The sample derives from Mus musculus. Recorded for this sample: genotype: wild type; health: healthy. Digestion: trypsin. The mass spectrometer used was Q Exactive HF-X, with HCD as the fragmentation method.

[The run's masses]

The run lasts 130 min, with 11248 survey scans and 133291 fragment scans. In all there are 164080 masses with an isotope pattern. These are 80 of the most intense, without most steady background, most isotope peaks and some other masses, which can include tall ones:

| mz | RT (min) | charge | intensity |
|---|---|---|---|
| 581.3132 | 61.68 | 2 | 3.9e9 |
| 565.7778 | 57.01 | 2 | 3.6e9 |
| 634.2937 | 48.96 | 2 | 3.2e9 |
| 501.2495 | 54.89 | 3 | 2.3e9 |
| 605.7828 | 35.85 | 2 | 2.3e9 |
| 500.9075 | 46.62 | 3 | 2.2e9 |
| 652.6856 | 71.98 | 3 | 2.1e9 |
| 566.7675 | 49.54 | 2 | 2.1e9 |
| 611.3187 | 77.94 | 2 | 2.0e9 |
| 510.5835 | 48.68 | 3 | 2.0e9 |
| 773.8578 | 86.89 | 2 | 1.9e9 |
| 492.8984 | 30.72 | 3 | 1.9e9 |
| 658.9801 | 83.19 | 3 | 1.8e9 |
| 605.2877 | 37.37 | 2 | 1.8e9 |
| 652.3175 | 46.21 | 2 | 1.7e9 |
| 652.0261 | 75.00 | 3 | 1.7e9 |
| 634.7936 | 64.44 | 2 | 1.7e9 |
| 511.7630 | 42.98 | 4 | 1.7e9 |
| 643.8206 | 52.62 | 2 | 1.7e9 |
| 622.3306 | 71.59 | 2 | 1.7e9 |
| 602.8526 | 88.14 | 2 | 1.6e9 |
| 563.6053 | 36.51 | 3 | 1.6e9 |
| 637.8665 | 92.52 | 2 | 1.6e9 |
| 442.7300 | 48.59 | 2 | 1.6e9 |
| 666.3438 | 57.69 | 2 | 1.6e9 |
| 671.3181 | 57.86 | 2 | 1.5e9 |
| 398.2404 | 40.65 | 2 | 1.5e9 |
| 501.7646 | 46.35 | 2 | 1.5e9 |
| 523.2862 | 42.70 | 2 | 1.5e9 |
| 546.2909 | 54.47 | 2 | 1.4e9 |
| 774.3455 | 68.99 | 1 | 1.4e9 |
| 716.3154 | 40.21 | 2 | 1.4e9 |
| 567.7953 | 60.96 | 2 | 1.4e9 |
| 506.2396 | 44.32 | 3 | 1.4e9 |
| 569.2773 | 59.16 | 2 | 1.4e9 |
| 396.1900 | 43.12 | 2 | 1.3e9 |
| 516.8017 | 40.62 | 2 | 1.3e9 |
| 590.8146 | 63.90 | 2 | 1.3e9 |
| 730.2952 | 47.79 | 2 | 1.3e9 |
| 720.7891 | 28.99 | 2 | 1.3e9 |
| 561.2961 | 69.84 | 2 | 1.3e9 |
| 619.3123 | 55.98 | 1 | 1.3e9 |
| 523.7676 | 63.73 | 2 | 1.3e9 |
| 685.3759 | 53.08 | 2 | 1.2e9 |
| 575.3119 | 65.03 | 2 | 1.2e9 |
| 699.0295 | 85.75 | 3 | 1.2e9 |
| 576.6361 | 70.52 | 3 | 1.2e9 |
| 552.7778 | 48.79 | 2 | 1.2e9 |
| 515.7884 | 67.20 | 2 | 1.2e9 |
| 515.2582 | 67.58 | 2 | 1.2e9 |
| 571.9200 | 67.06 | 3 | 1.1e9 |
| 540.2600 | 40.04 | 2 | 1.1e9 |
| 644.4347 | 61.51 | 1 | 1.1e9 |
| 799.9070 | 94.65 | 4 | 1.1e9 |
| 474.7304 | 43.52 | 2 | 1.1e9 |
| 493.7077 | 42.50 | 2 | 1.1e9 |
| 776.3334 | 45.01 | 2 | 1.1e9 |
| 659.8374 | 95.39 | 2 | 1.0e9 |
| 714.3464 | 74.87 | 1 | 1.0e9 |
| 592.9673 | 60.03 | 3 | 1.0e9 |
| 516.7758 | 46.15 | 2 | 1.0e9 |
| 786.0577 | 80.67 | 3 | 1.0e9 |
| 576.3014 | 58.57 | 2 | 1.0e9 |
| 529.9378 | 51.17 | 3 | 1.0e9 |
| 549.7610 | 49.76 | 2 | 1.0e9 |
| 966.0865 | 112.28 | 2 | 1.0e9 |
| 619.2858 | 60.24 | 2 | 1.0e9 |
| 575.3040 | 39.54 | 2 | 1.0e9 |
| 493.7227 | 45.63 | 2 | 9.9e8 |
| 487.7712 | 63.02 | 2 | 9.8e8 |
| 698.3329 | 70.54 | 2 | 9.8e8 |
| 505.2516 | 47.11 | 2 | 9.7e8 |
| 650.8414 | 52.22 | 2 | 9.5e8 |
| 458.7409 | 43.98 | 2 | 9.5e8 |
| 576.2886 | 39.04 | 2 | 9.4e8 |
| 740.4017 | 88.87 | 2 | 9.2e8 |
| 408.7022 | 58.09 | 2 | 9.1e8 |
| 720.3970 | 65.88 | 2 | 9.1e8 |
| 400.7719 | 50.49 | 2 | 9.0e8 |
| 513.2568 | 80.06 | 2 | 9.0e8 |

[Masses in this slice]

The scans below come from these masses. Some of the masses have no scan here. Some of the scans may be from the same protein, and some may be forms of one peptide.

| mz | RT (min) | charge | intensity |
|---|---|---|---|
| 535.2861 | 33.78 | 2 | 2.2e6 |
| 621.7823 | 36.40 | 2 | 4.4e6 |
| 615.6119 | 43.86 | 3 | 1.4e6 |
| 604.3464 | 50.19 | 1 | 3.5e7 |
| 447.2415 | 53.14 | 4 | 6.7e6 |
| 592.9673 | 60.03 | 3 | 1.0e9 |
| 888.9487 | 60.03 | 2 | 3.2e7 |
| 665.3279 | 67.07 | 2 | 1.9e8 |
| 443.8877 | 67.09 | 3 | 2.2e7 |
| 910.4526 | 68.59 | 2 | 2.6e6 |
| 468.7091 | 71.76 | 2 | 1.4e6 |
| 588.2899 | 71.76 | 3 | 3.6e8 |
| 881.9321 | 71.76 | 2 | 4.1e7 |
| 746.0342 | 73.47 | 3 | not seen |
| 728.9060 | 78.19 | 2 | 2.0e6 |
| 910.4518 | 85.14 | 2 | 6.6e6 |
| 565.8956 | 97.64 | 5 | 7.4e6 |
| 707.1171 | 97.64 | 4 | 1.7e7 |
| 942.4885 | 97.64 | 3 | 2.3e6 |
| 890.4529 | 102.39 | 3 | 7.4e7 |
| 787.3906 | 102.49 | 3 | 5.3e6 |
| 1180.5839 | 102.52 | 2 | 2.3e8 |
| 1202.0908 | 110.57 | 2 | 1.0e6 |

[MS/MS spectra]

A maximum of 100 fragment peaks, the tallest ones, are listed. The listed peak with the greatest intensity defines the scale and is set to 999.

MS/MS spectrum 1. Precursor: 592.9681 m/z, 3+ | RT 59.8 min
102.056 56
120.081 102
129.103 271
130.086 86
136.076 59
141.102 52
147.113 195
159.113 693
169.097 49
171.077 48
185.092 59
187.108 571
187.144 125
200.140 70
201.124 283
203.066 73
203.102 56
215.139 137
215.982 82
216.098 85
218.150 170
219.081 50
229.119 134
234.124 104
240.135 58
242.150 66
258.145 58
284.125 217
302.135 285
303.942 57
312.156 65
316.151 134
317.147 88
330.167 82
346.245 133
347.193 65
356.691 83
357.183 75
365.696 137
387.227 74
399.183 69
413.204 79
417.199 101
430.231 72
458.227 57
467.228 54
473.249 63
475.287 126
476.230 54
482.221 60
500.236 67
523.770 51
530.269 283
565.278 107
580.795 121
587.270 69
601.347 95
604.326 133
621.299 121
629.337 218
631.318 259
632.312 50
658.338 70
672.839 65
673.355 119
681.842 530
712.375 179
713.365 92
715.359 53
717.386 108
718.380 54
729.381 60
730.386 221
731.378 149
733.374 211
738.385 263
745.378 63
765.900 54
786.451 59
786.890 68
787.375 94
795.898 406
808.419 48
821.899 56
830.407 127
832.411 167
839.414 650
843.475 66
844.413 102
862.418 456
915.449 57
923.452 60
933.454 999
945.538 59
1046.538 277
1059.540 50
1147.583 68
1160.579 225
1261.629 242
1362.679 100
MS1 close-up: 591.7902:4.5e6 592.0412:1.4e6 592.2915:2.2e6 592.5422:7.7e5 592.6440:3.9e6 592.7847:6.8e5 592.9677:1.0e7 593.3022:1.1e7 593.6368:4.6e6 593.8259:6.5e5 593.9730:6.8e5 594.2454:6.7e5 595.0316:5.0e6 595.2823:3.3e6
Assigned peaks:
147.11,y(1)+
218.15,y(2)+
346.25,y(3)+
475.29,y(4)+
604.33,y(5)+
733.37,y(6)+
862.42,y(7)+
933.45,y(8)+
467.23,y(8)++
1046.54,y(9)+
523.77,y(9)++
1160.58,y(10)+
580.80,y(10)++
1261.63,y(11)+
631.32,y(11)++
1362.68,y(12)+
681.84,y(12)++
738.39,y(13)++
795.90,y(14)++
839.41,y(15)++
187.11,b(2)+
302.14,b(3)+
129.10,y(1)-H2O+
130.09,y(1)-NH3+
200.14,y(2)-H2O+
201.12,y(2)-NH3+
715.36,y(6)-H2O+
844.41,y(7)-H2O+
915.45,y(8)-H2O+
458.23,y(8)-H2O++
672.84,y(12)-H2O++
729.38,y(13)-H2O++
786.89,y(14)-H2O++
830.41,y(15)-H2O++
169.10,b(2)-H2O+
284.13,b(3)-H2O+
159.11,a(2)+
185.09,int TT-H2O
187.14,int LT-CO
203.07,int SD
203.10,int TT
215.14,int LT
216.10,int TN
229.12,int DL
240.14,int EK-H2O
258.15,int EK
312.16,int DLT-H2O
316.15,int SDL
317.15,int TTN
330.17,int DLT
417.20,int SDLT
430.23,int LTTN
102.06,immonium E
Candidates, best first:
* VSDLTTNLAEEEEKAK, 99%
Probably co-isolated: RSTQGVTLTDLQEAEK (3+), giving y(3)+ 347.19, b(4)+ 473.25, b(5)+ 530.27, b(6)+ 629.34, b(7)+ 730.39, y(7)+ 832.41, b(8)+ 843.48, b(10)+ 1059.54, y(10)+ 1147.58

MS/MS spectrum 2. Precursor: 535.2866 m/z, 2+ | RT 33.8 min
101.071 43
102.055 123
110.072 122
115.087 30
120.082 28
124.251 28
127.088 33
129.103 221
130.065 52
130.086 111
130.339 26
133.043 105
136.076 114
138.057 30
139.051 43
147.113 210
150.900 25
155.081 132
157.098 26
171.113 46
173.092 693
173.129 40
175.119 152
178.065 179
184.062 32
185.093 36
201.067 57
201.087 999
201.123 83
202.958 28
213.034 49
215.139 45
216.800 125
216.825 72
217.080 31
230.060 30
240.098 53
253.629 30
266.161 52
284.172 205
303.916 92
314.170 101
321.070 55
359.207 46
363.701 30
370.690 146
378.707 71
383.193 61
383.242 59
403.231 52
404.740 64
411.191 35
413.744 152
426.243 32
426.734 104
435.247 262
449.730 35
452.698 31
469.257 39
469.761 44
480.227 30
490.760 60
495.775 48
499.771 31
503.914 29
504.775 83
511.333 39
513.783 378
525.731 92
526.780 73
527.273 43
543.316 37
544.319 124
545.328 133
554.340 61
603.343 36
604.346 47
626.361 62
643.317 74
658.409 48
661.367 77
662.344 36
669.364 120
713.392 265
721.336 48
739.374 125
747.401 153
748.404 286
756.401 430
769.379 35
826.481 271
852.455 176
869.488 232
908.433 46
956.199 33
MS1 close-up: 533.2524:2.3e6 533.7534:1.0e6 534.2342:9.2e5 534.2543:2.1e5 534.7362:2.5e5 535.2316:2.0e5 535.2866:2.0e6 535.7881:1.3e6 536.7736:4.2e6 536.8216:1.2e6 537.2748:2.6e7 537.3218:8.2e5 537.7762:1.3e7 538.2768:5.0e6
Assigned peaks:
147.11,y(1)+
284.17,y(2)+
383.24,y(3)+
554.34,y(4)+
669.36,y(5)+
756.40,y(6)+
378.71,y(6)++
869.49,y(7)+
435.25,y(7)++
499.77,y(8)++
201.09,b(2)+
314.17,b(3)+
129.10,y(1)-H2O+
130.09,y(1)-NH3+
266.16,y(2)-H2O+
739.37,y(6)-NH3+
852.46,y(7)-NH3+
426.24,y(7)-H2O++
426.73,y(7)-NH3++
490.76,y(8)-H2O++
383.19,b(4)-H2O+
769.38,b(7)-NH3+
173.09,a(2)+
526.78,precursor-NH3++
173.13,int LS-CO
201.12,int LS
102.06,immonium E
110.07,immonium H
Candidates, best first:
* AELSDK(+43.01)VHK, 90%

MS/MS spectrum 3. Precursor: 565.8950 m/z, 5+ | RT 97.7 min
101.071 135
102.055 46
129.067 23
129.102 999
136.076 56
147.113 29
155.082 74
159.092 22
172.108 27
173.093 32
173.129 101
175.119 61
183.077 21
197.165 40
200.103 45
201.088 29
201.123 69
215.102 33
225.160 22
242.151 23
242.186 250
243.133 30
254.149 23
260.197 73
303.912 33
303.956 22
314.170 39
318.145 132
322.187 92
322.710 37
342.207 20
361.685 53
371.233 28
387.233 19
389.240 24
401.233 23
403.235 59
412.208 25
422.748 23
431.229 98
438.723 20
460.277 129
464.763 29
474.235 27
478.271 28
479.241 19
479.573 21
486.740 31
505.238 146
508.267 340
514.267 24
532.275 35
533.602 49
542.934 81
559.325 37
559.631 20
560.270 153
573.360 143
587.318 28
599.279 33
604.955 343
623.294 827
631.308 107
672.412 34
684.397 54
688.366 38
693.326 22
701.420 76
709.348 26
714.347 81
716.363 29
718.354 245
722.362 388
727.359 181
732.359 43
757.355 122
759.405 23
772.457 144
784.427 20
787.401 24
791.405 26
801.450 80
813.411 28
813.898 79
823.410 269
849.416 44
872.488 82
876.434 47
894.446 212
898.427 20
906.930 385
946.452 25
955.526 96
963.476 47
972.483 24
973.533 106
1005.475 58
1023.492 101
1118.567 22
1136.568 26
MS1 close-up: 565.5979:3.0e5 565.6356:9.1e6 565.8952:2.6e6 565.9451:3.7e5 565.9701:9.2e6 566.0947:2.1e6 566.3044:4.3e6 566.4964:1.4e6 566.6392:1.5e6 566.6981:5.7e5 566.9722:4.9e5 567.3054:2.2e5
Assigned peaks:
147.11,y(1)+
260.20,y(2)+
389.24,y(3)+
460.28,y(4)+
573.36,y(5)+
701.42,y(6)+
772.46,y(7)+
972.48,b(9)+
486.74,b(9)++
560.27,b(10)++
693.33,b(12)++
757.36,b(13)++
505.24,b(13)+++
813.90,b(14)++
542.93,b(14)+++
849.42,b(15)++
906.93,b(16)++
604.96,b(16)+++
963.48,b(17)++
129.10,y(1)-H2O+
371.23,y(3)-H2O+
684.40,y(6)-NH3+
342.21,y(6)-H2O++
314.17,int IAE
101.07,immonium Q
102.06,immonium E
Candidates, best first:
* RKLEGDASDFHEQIADLQAQIAELK, 99%
Probably co-isolated: LKPGYLEATVDWFR (3+), giving y(1)+ 175.12, b(2)+ 242.19, y(2)+ 322.19, y(3)+ 508.27, b(5)+ 559.33, y(4)+ 623.29, b(6)+ 672.41, y(5)+ 722.36, b(7)+ 801.45, y(6)+ 823.41, b(8)+ 872.49, y(7)+ 894.45, b(9)+ 973.53, y(8)+ 1023.49, y(9)+ 1136.57

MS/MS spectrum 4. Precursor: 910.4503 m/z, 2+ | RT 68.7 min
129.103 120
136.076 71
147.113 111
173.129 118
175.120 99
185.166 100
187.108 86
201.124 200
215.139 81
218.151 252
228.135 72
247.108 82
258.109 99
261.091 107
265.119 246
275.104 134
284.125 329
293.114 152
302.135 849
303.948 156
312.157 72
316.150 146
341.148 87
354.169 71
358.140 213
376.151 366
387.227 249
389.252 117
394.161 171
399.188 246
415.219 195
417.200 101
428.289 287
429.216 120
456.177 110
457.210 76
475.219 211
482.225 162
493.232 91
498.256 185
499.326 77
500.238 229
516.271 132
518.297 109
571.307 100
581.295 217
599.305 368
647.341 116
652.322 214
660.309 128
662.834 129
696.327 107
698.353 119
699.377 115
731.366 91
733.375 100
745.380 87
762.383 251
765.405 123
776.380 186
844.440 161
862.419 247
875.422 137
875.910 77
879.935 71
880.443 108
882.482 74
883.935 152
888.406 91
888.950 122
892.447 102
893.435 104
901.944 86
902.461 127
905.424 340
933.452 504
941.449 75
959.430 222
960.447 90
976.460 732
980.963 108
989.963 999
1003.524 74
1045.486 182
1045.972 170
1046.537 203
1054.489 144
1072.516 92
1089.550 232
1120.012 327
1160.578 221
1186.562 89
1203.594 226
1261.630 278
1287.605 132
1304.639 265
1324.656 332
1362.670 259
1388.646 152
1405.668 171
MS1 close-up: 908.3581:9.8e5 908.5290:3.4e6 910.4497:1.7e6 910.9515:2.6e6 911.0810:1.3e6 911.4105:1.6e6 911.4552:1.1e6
Against scan 1, the neutral mass is about 43.00 Da heavier. The peaks in common include scan 1's b(2)+, b(3)+, y(1)+ and y(2)+. Moved by the same mass: scan 1's y(3)+ to 389.25, y(4)+ to 518.30, y(5)+ to 647.34, y(6)+ to 776.38, y(7)+ to 905.42.
Assigned peaks:
147.11,y(1)+
218.15,y(2)+
389.25,y(3)+
518.30,y(4)+
647.34,y(5)+
776.38,y(6)+
905.42,y(7)+
976.46,y(8)+
1089.55,y(9)+
1203.59,y(10)+
1304.64,y(11)+
1405.67,y(12)+
187.11,b(2)+
302.14,b(3)+
415.22,b(4)+
516.27,b(5)+
731.37,b(7)+
844.44,b(8)+
129.10,y(1)-H2O+
201.12,y(2)-NH3+
888.41,y(7)-NH3+
959.43,y(8)-NH3+
1072.52,y(9)-NH3+
1186.56,y(10)-NH3+
1287.61,y(11)-NH3+
1388.65,y(12)-NH3+
284.13,b(3)-H2O+
498.26,b(5)-H2O+
599.31,b(6)-H2O+
387.23,a(4)+
901.94,precursor-NH3++
316.15,int SDL
417.20,int SDLT
Candidates, best first:
* VSDLTTNLAEEEEK(+43.01)AK, 90%

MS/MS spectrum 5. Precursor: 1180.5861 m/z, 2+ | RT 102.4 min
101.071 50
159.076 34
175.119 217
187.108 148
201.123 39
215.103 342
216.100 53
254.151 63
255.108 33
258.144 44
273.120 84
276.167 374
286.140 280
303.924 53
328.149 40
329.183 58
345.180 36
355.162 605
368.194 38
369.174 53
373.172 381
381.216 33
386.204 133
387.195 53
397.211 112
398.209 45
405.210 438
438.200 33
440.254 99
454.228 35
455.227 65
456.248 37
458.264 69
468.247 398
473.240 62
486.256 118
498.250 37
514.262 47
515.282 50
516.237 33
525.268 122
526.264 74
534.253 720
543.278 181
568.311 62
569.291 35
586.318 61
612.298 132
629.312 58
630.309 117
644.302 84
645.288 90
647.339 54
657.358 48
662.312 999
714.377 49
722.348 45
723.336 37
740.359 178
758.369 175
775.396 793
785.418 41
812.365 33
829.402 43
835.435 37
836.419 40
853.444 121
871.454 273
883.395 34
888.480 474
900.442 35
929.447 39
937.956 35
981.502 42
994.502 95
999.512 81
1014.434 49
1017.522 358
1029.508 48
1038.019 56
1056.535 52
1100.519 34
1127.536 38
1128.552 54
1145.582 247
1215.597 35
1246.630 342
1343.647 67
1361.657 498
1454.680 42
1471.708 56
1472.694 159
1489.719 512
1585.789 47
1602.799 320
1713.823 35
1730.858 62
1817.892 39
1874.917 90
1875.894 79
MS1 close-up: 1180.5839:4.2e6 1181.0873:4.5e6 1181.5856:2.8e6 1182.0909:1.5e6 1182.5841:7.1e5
Assigned peaks:
175.12,y(1)+
276.17,y(2)+
405.21,y(3)+
534.25,y(4)+
662.31,y(5)+
775.40,y(6)+
888.48,y(7)+
1017.52,y(8)+
1145.58,y(9)+
1246.63,y(10)+
1361.66,y(11)+
1489.72,y(12)+
1602.80,y(13)+
1730.86,y(14)+
1817.89,y(15)+
1874.92,y(16)+
937.96,y(16)++
994.50,y(17)++
1038.02,y(18)++
215.10,b(2)+
286.14,b(3)+
373.17,b(4)+
486.26,b(5)+
543.28,b(6)+
630.31,b(7)+
758.37,b(8)+
871.45,b(9)+
999.51,b(10)+
1215.60,b(12)+
1343.65,b(13)+
1472.69,b(14)+
387.20,y(3)-H2O+
516.24,y(4)-H2O+
644.30,y(5)-H2O+
645.29,y(5)-NH3+
1128.55,y(9)-NH3+
1471.71,y(12)-H2O+
1713.82,y(14)-NH3+
900.44,y(15)-H2O++
929.45,y(16)-NH3++
1029.51,y(18)-NH3++
355.16,b(4)-H2O+
468.25,b(5)-H2O+
525.27,b(6)-H2O+
612.30,b(7)-H2O+
740.36,b(8)-H2O+
853.44,b(9)-H2O+
981.50,b(10)-H2O+
1454.68,b(14)-H2O+
187.11,a(2)+
258.14,a(3)+
345.18,a(4)+
458.26,a(5)+
515.28,a(6)+
159.08,int AS
201.12,int SL
216.10,int SQ
255.11,int GSQ-H2O
273.12,int GSQ
329.18,int SQL
386.20,int LGSQ
101.07,immonium Q
Candidates, best first:
* DVASLGSQLQDTQELLQEETR, 99%

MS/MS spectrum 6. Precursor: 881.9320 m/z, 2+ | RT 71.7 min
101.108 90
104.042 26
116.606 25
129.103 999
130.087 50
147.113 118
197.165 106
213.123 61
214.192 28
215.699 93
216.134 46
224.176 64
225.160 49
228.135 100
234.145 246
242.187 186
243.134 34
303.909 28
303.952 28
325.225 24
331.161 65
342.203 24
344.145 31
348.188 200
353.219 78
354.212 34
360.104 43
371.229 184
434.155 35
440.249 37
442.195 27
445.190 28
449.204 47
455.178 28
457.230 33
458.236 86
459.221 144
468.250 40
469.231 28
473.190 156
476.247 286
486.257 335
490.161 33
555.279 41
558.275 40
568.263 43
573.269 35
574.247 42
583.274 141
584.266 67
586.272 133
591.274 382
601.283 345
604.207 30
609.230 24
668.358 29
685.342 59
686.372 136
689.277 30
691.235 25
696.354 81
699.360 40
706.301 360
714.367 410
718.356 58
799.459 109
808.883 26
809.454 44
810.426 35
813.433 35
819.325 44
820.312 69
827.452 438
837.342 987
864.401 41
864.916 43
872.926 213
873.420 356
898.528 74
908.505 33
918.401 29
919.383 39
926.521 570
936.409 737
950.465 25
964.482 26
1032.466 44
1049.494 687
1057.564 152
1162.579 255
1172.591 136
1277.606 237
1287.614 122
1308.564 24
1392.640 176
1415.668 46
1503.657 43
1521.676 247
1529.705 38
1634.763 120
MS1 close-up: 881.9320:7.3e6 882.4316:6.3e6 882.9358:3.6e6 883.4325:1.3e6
Assigned peaks:
147.11,y(1)+
234.15,y(2)+
348.19,y(3)+
476.25,y(4)+
591.27,y(5)+
706.30,y(6)+
837.34,y(7)+
936.41,y(8)+
1049.49,y(9)+
1162.58,y(10)+
1277.61,y(11)+
1392.64,y(12)+
1521.68,y(13)+
1634.76,y(14)+
242.19,b(2)+
371.23,b(3)+
486.26,b(4)+
601.28,b(5)+
714.37,b(6)+
827.45,b(7)+
926.52,b(8)+
1057.56,b(9)+
1172.59,b(10)+
1287.61,b(11)+
1415.67,b(12)+
1529.71,b(13)+
808.88,b(14)++
129.10,y(1)-H2O+
130.09,y(1)-NH3+
216.13,y(2)-H2O+
331.16,y(3)-NH3+
458.24,y(4)-H2O+
459.22,y(4)-NH3+
573.27,y(5)-H2O+
574.25,y(5)-NH3+
689.28,y(6)-NH3+
819.33,y(7)-H2O+
820.31,y(7)-NH3+
918.40,y(8)-H2O+
919.38,y(8)-NH3+
1032.47,y(9)-NH3+
1503.66,y(13)-H2O+
224.18,b(2)-H2O+
225.16,b(2)-NH3+
353.22,b(3)-H2O+
468.25,b(4)-H2O+
469.23,b(4)-NH3+
583.27,b(5)-H2O+
696.35,b(6)-H2O+
810.43,b(7)-NH3+
908.51,b(8)-H2O+
101.11,a(1)+
214.19,a(2)+
686.37,a(6)+
799.46,a(7)+
898.53,a(8)+
872.93,precursor-H2O++
873.42,precursor-NH3++
243.13,int LE
342.20,int DIL
344.15,int DDI
360.10,int EDD
457.23,int DDIL
473.19,int LEDD
490.16,int MDDQ
Candidates, best first:
* KLEDDILVMDDQNSK, 99%

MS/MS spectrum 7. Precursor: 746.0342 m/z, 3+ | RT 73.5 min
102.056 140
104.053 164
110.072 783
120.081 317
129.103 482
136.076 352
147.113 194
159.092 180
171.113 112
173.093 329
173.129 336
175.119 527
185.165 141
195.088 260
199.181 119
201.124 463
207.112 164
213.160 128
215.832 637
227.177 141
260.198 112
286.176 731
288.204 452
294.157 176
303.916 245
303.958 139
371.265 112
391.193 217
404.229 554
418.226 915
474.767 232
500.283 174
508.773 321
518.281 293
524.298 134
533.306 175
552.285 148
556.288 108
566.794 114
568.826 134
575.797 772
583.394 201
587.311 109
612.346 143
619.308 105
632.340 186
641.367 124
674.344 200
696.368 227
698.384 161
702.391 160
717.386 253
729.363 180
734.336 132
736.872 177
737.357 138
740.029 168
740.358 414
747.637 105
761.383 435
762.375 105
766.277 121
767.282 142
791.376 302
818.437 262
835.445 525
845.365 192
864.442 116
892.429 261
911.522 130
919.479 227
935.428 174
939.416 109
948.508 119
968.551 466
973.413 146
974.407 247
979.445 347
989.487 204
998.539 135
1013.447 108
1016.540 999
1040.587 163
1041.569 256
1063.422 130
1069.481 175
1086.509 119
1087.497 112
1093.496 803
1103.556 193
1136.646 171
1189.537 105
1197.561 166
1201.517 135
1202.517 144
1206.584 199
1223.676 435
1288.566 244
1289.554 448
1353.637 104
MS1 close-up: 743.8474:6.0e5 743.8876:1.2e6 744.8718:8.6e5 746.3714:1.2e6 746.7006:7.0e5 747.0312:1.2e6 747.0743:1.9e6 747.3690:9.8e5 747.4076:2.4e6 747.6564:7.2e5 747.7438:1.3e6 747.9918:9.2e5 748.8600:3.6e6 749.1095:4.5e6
Assigned peaks:
175.12,y(1)+
391.19,y(3)+
619.31,y(5)+
734.34,y(6)+
845.37,y(7)+
973.41,y(8)+
1086.51,y(9)+
1288.57,y(11)+
641.37,b(5)+
698.38,b(6)+
835.45,b(7)+
418.23,b(7)++
474.77,b(8)++
518.28,b(9)++
575.80,b(10)++
632.34,b(11)++
696.37,b(12)++
1069.48,y(9)-NH3+
566.79,b(10)-H2O++
740.03,precursor-H2O+++
740.36,precursor-NH3+++
102.06,immonium E
110.07,immonium H
Candidates, best first:
* IRELEGHISDLQE(-18.01)DLDSER, 85%
* IRELEGHISDLQED(-18.01)LDSER, 5%
Same sequence; the site is what is uncertain.

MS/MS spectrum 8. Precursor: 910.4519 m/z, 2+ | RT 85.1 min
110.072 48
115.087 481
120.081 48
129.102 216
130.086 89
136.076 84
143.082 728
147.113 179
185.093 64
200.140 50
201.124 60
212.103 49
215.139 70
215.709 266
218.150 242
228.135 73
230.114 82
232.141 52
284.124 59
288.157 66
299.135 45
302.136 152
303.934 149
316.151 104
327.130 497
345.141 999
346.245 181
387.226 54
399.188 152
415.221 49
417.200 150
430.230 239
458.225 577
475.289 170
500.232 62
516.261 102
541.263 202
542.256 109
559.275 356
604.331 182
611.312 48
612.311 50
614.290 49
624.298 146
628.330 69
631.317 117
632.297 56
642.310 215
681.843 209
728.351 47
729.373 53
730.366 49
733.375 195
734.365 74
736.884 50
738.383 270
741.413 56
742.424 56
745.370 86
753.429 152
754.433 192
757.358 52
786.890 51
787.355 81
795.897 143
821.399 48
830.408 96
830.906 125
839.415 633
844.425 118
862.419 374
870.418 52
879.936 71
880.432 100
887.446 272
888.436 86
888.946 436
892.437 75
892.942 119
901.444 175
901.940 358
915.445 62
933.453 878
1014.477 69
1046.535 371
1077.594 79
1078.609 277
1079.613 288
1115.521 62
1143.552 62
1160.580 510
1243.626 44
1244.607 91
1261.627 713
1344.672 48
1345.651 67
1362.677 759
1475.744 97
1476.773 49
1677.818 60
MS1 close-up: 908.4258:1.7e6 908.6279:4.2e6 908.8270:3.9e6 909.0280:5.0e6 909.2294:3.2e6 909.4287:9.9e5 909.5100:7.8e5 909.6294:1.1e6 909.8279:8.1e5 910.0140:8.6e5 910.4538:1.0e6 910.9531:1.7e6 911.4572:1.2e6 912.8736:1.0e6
Relative to scan 1, the neutral mass is about 43.01 Da heavier. Shared peaks include scan 1's y(10)+, y(11)+, y(11)++, y(12)+, y(12)++, y(13)++, y(14)++ and y(15)++. Shifted by that mass: that scan's b(2)+ to 230.11, b(3)+ to 345.14.
Assigned peaks:
147.11,y(1)+
218.15,y(2)+
346.25,y(3)+
475.29,y(4)+
604.33,y(5)+
733.38,y(6)+
862.42,y(7)+
933.45,y(8)+
1046.54,y(9)+
1160.58,y(10)+
1261.63,y(11)+
631.32,y(11)++
1362.68,y(12)+
681.84,y(12)++
738.38,y(13)++
795.90,y(14)++
1677.82,y(15)+
839.42,y(15)++
143.08,b(1)+
230.11,b(2)+
345.14,b(3)+
458.23,b(4)+
559.28,b(5)+
887.45,b(8)+
129.10,y(1)-H2O+
130.09,y(1)-NH3+
200.14,y(2)-H2O+
201.12,y(2)-NH3+
915.45,y(8)-H2O+
1143.55,y(10)-NH3+
1243.63,y(11)-H2O+
1244.61,y(11)-NH3+
1344.67,y(12)-H2O+
1345.65,y(12)-NH3+
729.37,y(13)-H2O++
786.89,y(14)-H2O++
830.41,y(15)-H2O++
830.91,y(15)-NH3++
212.10,b(2)-H2O+
327.13,b(3)-H2O+
541.26,b(5)-H2O+
642.31,b(6)-H2O+
870.42,b(8)-NH3+
115.09,a(1)+
430.23,a(4)+
901.44,precursor-H2O++
901.94,precursor-NH3++
215.14,int LT
228.14,int NL
316.15,int SDL
417.20,int SDLT
Candidates, best first:
* (+43.01)-VSDLTTNLAEEEEKAK, 90%

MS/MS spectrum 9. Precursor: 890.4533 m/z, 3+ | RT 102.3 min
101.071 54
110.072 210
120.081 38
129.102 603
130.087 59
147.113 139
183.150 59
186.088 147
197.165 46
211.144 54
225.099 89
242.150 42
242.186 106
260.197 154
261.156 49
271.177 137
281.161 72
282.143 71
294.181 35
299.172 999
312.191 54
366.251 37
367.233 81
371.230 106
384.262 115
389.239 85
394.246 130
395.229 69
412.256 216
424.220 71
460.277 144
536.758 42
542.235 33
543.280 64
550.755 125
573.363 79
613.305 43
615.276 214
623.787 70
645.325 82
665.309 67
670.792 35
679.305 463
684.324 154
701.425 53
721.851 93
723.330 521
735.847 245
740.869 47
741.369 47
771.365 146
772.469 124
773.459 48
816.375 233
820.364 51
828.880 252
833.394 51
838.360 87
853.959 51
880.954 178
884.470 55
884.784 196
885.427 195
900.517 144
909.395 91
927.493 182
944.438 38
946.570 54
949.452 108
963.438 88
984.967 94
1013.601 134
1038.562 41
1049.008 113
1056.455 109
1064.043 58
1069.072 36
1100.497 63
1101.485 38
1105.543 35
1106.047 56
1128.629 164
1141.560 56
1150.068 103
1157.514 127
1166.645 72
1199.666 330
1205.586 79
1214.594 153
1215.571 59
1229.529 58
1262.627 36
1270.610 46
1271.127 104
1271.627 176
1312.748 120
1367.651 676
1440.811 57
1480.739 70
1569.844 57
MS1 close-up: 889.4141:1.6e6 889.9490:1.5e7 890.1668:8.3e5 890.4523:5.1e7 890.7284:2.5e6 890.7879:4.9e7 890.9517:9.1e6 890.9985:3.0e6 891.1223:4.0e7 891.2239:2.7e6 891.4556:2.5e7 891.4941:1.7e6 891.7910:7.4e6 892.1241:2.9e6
Relative to scan 3, this peptide measures about 156.10 Da lighter. Recurring here: scan 3's y(1)+, y(2)+, y(3)+, y(4)+, y(5)+ and y(6)+. Moved by the same mass, divided by the ion's charge: that scan's b(9)+ to 816.38 (b(8)+ here), b(12)++ to 615.28 (b(11)++ here), b(13)++ to 679.31 (b(12)++ here), b(14)++ to 735.85 (b(13)++ here), b(15)++ to 771.37 (b(14)++ here).
Assigned peaks:
147.11,y(1)+
260.20,y(2)+
389.24,y(3)+
460.28,y(4)+
573.36,y(5)+
701.43,y(6)+
900.52,y(8)+
1013.60,y(9)+
1128.63,y(10)+
1199.67,y(11)+
1312.75,y(12)+
1440.81,y(13)+
1569.84,y(14)+
853.96,y(15)++
927.49,y(16)++
1064.04,y(19)++
1150.07,y(21)++
1214.59,y(22)++
1271.13,y(23)++
242.19,b(2)+
371.23,b(3)+
543.28,b(5)+
816.38,b(8)+
963.44,b(9)+
1100.50,b(10)+
550.76,b(10)++
615.28,b(11)++
679.31,b(12)++
735.85,b(13)++
771.37,b(14)++
828.88,b(15)++
885.43,b(16)++
949.45,b(17)++
984.97,b(18)++
1049.01,b(19)++
1105.54,b(20)++
1205.59,b(22)++
129.10,y(1)-H2O+
130.09,y(1)-NH3+
1141.56,y(21)-NH3++
1262.63,y(23)-NH3++
684.32,b(7)-NH3+
542.24,b(10)-NH3++
670.79,b(12)-NH3++
820.36,b(15)-NH3++
884.78,precursor-NH3+++
242.15,int QI
101.07,immonium Q
110.07,immonium H
120.08,immonium F
1106.05,b(20)++ iso1
1271.63,y(23)++ iso1
Candidates, best first:
* KLEGDASDFHEQIADLQAQIAELK, 99%
Probably co-isolated: QGLLPLTFADPSDYNK (2+), giving b(2)+ 186.09, y(2)+ 261.16, b(3)+ 299.17, b(4)+ 412.26, y(3)+ 424.22, y(6)+ 723.33, y(7)+ 838.36, y(8)+ 909.40, y(10)+ 1157.51, y(12)+ 1367.65, y(13)+ 1480.74

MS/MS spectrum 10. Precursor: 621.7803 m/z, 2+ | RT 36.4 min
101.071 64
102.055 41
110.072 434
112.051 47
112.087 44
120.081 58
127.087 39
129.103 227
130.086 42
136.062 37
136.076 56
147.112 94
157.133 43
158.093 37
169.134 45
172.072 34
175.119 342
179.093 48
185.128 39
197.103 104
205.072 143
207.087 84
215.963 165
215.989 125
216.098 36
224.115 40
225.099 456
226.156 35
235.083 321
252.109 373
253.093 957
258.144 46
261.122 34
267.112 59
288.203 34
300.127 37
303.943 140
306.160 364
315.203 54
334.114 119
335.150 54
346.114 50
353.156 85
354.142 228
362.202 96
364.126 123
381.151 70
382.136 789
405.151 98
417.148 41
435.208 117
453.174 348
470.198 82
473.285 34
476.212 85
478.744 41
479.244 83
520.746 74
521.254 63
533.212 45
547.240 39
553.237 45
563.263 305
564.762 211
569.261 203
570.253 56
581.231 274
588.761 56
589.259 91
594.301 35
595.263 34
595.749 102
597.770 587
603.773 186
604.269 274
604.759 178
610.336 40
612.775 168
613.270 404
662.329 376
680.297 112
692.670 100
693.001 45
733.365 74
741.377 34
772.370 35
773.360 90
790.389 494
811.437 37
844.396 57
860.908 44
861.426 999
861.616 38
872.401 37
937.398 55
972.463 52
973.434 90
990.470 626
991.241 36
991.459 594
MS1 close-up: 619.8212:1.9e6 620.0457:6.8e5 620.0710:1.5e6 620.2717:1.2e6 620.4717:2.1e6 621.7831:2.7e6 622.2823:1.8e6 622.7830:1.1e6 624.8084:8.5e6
Assigned peaks:
175.12,y(1)+
306.16,y(2)+
563.26,y(4)+
662.33,y(5)+
790.39,y(6)+
861.43,y(7)+
990.47,y(8)+
253.09,b(2)+
382.14,b(3)+
453.17,b(4)+
581.23,b(5)+
680.30,b(6)+
937.40,b(8)+
158.09,y(1)-NH3+
773.36,y(6)-NH3+
844.40,y(7)-NH3+
972.46,y(8)-H2O+
973.43,y(8)-NH3+
235.08,b(2)-H2O+
364.13,b(3)-H2O+
225.10,a(2)+
354.14,a(3)+
553.24,a(5)+
612.78,precursor-H2O++
613.27,precursor-NH3++
267.11,int HE
101.07,immonium Q
102.06,immonium E
110.07,immonium H
112.09,immonium R-NH3
Candidates, best first:
* (+27.99)-SHEAQVQEMR, 90%

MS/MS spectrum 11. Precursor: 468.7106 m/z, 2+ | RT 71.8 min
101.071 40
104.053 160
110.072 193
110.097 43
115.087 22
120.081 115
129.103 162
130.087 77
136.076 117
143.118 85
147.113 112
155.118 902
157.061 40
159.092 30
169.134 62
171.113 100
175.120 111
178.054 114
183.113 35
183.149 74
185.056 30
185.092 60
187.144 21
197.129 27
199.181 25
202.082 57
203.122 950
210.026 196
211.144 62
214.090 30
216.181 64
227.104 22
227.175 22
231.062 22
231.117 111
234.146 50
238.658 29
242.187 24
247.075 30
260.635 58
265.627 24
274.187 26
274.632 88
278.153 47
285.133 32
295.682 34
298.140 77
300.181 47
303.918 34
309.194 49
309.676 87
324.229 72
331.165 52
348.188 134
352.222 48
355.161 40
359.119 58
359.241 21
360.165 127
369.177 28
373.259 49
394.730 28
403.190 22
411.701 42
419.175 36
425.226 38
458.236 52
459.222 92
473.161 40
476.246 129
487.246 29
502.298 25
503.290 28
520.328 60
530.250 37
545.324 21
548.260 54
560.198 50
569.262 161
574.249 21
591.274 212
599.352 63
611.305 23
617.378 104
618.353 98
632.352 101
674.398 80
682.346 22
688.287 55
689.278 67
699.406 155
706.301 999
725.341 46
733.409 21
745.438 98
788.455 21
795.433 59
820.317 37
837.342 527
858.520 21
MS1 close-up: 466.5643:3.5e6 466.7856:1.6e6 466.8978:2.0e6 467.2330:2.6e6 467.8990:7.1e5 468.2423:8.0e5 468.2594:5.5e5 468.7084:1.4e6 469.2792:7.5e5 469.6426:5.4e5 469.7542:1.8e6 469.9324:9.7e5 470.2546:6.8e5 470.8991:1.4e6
Relative to scan 6, the neutral mass is about 826.44 Da lighter. The two peak together, so the shorter may have broken off the longer in the ion source. Recurring here: scan 6's y(1)+, y(2)+, y(3)+, y(4)+, y(5)+, y(6)+ and y(7)+. Moved by the same mass: that scan's b(9)+ to 231.12 (b(2)+ here).
Assigned peaks:
147.11,y(1)+
234.15,y(2)+
348.19,y(3)+
476.25,y(4)+
591.27,y(5)+
706.30,y(6)+
837.34,y(7)+
419.18,y(7)++
231.12,b(2)+
129.10,y(1)-H2O+
130.09,y(1)-NH3+
331.17,y(3)-NH3+
458.24,y(4)-H2O+
459.22,y(4)-NH3+
574.25,y(5)-NH3+
688.29,y(6)-H2O+
689.28,y(6)-NH3+
820.32,y(7)-NH3+
203.12,a(2)+
202.08,int NS
231.06,int DD
247.08,int MD
359.12,int DDQ
473.16,int DDQN
101.07,immonium Q
104.05,immonium M
Candidates, best first:
* VMDDQNSK, 99%

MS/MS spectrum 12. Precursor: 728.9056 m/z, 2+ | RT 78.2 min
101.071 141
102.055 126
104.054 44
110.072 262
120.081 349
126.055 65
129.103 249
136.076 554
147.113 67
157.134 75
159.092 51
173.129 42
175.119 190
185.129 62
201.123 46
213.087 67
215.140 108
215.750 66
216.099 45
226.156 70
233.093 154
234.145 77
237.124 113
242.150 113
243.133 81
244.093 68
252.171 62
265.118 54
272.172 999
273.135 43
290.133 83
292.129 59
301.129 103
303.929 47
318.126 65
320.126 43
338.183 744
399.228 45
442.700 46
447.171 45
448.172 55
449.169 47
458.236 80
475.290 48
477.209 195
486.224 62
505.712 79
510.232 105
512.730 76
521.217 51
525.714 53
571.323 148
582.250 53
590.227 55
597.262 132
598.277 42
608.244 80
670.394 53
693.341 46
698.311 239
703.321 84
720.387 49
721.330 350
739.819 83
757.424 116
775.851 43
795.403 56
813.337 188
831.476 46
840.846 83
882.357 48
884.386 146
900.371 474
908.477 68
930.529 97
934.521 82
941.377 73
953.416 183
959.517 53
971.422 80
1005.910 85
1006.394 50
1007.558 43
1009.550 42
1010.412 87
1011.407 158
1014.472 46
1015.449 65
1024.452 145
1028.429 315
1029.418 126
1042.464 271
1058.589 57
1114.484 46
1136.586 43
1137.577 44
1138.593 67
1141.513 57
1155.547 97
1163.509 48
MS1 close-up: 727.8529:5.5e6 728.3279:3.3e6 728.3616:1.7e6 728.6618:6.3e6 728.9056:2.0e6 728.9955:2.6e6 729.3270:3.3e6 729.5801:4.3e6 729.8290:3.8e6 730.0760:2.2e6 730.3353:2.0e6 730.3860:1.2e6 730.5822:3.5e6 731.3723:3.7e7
Assigned peaks: no ion series assigned
Candidates, best first: no peptide assigned

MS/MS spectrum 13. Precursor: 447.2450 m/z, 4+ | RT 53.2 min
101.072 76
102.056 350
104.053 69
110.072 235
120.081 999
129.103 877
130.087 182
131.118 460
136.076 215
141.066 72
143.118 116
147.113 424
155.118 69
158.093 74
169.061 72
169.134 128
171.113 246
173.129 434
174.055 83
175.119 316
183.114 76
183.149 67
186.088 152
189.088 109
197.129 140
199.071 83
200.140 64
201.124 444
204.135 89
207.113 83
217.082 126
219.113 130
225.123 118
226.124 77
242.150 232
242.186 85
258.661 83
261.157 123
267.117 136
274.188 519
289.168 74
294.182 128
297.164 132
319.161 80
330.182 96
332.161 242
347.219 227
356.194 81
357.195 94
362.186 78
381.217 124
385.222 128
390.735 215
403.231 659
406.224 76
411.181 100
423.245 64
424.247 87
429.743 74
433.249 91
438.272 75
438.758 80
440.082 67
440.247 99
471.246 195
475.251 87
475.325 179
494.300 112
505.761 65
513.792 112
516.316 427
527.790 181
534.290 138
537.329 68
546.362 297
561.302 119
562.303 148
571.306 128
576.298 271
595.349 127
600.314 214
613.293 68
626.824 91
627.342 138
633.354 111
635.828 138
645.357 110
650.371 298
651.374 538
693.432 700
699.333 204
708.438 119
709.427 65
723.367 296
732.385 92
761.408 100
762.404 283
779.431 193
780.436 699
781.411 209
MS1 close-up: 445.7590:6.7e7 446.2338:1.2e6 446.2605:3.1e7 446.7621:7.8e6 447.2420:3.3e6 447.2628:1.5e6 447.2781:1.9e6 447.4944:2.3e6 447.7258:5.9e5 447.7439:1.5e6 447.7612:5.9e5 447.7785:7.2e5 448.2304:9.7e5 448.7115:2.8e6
Assigned peaks:
175.12,y(1)+
274.19,y(2)+
403.23,y(3)+
516.32,y(4)+
258.66,y(4)++
645.36,y(5)+
732.39,y(6)+
423.25,y(7)++
242.19,b(2)+
471.25,b(8)++
527.79,b(9)++
571.31,b(10)++
635.83,b(11)++
158.09,y(1)-NH3+
385.22,y(3)-H2O+
627.34,y(5)-H2O+
562.30,b(10)-H2O++
626.82,b(11)-H2O++
102.06,immonium E
104.05,immonium M
110.07,immonium H
Candidates, best first:
* LKSKHESMISELEVR, 99%
Probably co-isolated: C(+57.02)LHPLASETFVSKDGK (4+), giving y(1)+ 147.11, y(2)+ 204.14, y(3)+ 319.16, b(3)+ 411.18, y(5)+ 534.29, y(6)+ 633.35

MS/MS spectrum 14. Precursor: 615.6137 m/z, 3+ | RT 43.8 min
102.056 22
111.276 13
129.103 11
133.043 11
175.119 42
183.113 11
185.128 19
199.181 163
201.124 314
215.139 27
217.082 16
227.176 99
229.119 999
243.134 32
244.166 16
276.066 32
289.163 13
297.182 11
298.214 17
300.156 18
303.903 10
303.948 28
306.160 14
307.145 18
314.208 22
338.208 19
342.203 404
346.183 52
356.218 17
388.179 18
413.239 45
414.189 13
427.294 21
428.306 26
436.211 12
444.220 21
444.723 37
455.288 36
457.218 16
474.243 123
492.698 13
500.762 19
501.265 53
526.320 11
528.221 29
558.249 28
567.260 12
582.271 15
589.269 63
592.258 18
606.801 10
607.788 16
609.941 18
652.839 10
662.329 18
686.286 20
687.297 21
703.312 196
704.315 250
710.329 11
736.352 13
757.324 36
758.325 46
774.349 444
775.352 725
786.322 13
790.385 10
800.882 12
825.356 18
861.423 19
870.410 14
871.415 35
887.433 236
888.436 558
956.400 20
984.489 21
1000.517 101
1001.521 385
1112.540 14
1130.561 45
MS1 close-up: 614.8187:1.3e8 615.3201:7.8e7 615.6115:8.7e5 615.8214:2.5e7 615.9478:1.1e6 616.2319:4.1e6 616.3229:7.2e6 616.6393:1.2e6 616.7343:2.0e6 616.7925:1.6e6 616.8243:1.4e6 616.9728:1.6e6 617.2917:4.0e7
Compared with scan 10, the neutral mass is about 602.27 Da heavier. Shared peaks include scan 10's y(1)+, y(2)+, y(5)+, y(6)+ and y(7)+.
Assigned peaks:
175.12,y(1)+
306.16,y(2)+
662.33,y(5)+
790.39,y(6)+
861.42,y(7)+
607.79,y(10)++
736.35,y(12)++
800.88,y(13)++
492.70,b(8)++
528.22,b(9)++
592.26,b(10)++
217.08,a(2)+
609.94,precursor-NH3+++
102.06,immonium E
Candidates, best first:
* DEETRSHEAQVQEMR, 70%

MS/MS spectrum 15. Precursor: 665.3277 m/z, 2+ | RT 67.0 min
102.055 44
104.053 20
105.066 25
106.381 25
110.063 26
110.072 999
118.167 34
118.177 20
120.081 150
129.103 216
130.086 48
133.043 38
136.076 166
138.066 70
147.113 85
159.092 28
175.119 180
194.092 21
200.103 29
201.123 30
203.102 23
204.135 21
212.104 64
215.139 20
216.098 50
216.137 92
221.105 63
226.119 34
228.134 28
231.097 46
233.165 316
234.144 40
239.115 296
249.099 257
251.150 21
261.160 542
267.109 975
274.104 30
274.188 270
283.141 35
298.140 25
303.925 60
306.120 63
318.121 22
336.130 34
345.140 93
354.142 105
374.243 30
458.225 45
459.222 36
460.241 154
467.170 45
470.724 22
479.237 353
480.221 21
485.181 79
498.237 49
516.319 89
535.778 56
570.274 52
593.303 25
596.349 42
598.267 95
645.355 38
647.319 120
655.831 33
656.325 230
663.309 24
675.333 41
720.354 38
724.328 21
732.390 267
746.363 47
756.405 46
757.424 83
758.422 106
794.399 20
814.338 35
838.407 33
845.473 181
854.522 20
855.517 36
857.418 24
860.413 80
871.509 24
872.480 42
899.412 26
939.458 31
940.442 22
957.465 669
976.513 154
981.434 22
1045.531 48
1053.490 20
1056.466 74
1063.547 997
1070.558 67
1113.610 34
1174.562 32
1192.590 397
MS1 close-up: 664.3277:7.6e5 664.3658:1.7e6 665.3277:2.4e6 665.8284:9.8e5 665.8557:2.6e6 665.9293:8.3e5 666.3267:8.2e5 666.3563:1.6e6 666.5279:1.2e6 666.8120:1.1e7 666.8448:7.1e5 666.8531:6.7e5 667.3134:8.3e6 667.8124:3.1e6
Against scan 13, this peptide measures about 456.31 Da lighter. Recurring here: that scan's y(1)+, y(2)+, y(4)+, y(5)+ and y(6)+.
Assigned peaks:
175.12,y(1)+
274.19,y(2)+
516.32,y(4)+
645.36,y(5)+
732.39,y(6)+
845.47,y(7)+
976.51,y(8)+
1063.55,y(9)+
1192.59,y(10)+
267.11,b(2)+
354.14,b(3)+
485.18,b(4)+
598.27,b(5)+
814.34,b(7)+
1056.47,b(9)+
1045.53,y(9)-H2O+
249.10,b(2)-H2O+
336.13,b(3)-H2O+
467.17,b(4)-H2O+
239.12,a(2)+
570.27,a(5)+
656.33,precursor-H2O++
201.12,int IS
102.06,immonium E
104.05,immonium M
110.07,immonium H
Candidates, best first:
* HESMISELEVR, 99%
Probably co-isolated: FLIPNASQPESK (2+), giving y(1)+ 147.11, y(2)+ 234.14, b(2)+ 261.16, b(3)+ 374.24, y(4)+ 460.24, y(6)+ 675.33, y(8)+ 860.41, y(9)+ 957.47

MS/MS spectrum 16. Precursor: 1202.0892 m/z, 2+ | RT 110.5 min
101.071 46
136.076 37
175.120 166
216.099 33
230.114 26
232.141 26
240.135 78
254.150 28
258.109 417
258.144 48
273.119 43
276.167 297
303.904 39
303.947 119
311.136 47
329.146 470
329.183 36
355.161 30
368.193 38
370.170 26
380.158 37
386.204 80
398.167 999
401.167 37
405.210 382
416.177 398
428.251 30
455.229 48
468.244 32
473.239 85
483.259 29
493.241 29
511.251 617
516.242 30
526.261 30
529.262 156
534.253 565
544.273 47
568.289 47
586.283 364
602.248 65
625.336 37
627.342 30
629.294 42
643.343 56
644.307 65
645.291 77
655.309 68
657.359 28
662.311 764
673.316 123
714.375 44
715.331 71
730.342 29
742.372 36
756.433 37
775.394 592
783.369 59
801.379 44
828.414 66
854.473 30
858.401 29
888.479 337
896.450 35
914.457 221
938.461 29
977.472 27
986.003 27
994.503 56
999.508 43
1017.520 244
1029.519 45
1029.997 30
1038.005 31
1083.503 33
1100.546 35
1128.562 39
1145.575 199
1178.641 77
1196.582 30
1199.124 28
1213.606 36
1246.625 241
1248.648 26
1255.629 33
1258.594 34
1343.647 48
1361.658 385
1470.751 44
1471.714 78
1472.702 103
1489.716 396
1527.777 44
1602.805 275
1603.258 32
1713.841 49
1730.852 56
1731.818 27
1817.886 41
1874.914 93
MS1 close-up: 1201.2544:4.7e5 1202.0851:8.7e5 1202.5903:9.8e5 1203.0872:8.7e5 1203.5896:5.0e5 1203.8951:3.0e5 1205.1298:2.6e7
Relative to scan 5, the neutral mass is about 43.01 Da heavier. The peaks in common include that scan's y(10)+, y(11)+, y(12)+, y(13)+, y(14)+, y(15)+, y(16)+ and y(17)++. Shifted by that mass: that scan's b(2)+ to 258.11, b(3)+ to 329.15, b(4)+ to 416.18, b(5)+ to 529.26, b(6)+ to 586.28.
Assigned peaks:
175.12,y(1)+
276.17,y(2)+
405.21,y(3)+
534.25,y(4)+
662.31,y(5)+
775.39,y(6)+
888.48,y(7)+
1017.52,y(8)+
1145.58,y(9)+
1246.63,y(10)+
1361.66,y(11)+
1489.72,y(12)+
1602.81,y(13)+
1730.85,y(14)+
1817.89,y(15)+
1874.91,y(16)+
994.50,y(17)++
258.11,b(2)+
329.15,b(3)+
416.18,b(4)+
529.26,b(5)+
586.28,b(6)+
673.32,b(7)+
801.38,b(8)+
914.46,b(9)+
1258.59,b(12)+
516.24,y(4)-H2O+
644.31,y(5)-H2O+
645.29,y(5)-NH3+
999.51,y(8)-H2O+
1128.56,y(9)-NH3+
1343.65,y(11)-H2O+
1471.71,y(12)-H2O+
1472.70,y(12)-NH3+
1713.84,y(14)-NH3+
311.14,b(3)-H2O+
398.17,b(4)-H2O+
511.25,b(5)-H2O+
655.31,b(7)-H2O+
783.37,b(8)-H2O+
896.45,b(9)-H2O+
230.11,a(2)+
216.10,int SQ
240.14,int VAS-H2O
258.14,int VAS
273.12,int GSQ
329.18,int SQL
386.20,int LGSQ
101.07,immonium Q
Candidates, best first:
* (+43.01)-DVASLGSQLQDTQELLQEETR, 90%

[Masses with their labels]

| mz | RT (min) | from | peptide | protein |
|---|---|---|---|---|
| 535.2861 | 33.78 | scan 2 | AELSDK(+43.01)VHK | Myh11 |
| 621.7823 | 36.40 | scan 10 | (+27.99)-SHEAQVQEMR | Myh11 |
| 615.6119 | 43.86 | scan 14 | DEETRSHEAQVQEMR (uncertain) | Myh11, if the peptide is right |
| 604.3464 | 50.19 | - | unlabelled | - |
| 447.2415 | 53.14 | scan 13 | LKSKHESMISELEVR | Myh11 |
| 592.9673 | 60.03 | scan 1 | VSDLTTNLAEEEEKAK | Myh11 |
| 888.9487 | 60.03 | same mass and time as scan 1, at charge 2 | VSDLTTNLAEEEEKAK | Myh11 |
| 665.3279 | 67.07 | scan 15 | HESMISELEVR | Myh11 |
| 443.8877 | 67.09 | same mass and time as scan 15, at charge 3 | HESMISELEVR | Myh11 |
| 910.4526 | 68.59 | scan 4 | VSDLTTNLAEEEEK(+43.01)AK | Myh11 |
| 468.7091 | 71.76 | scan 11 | VMDDQNSK | Myh11 |
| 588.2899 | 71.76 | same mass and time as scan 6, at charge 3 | KLEDDILVMDDQNSK | Myh11 |
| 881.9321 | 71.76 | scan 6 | KLEDDILVMDDQNSK | Myh11 |
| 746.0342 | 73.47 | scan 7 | IRELEGHISDLQE(-18.01)DLDSER (site uncertain) | Myh11 |
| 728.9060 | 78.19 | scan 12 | unlabelled | - |
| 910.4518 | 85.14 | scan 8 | (+43.01)-VSDLTTNLAEEEEKAK | Myh11 |
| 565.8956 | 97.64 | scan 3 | RKLEGDASDFHEQIADLQAQIAELK | Myh11 |
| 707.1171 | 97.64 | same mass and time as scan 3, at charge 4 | RKLEGDASDFHEQIADLQAQIAELK | Myh11 |
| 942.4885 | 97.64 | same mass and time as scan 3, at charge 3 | RKLEGDASDFHEQIADLQAQIAELK | Myh11 |
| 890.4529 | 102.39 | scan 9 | KLEGDASDFHEQIADLQAQIAELK | Myh11 |
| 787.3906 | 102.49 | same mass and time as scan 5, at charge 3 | DVASLGSQLQDTQELLQEETR | Myh11 |
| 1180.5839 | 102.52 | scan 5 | DVASLGSQLQDTQELLQEETR | Myh11 |
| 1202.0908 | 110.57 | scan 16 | (+43.01)-DVASLGSQLQDTQELLQEETR | Myh11 |

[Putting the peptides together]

- Scans 1, 2, 3, 4, 5, 6, 7, 8, 9, 10, 11, 13, 15 and 16: 11 peptides of Myosin-11 (Myh11, O08638). These scans cover residues 982-996, 1008-1023, 1028-1042, 1058-1082, 1113-1131, 1189-1198, 1276-1284 and 1309-1329 of its 1972 residues. Scan 14 may belong here too.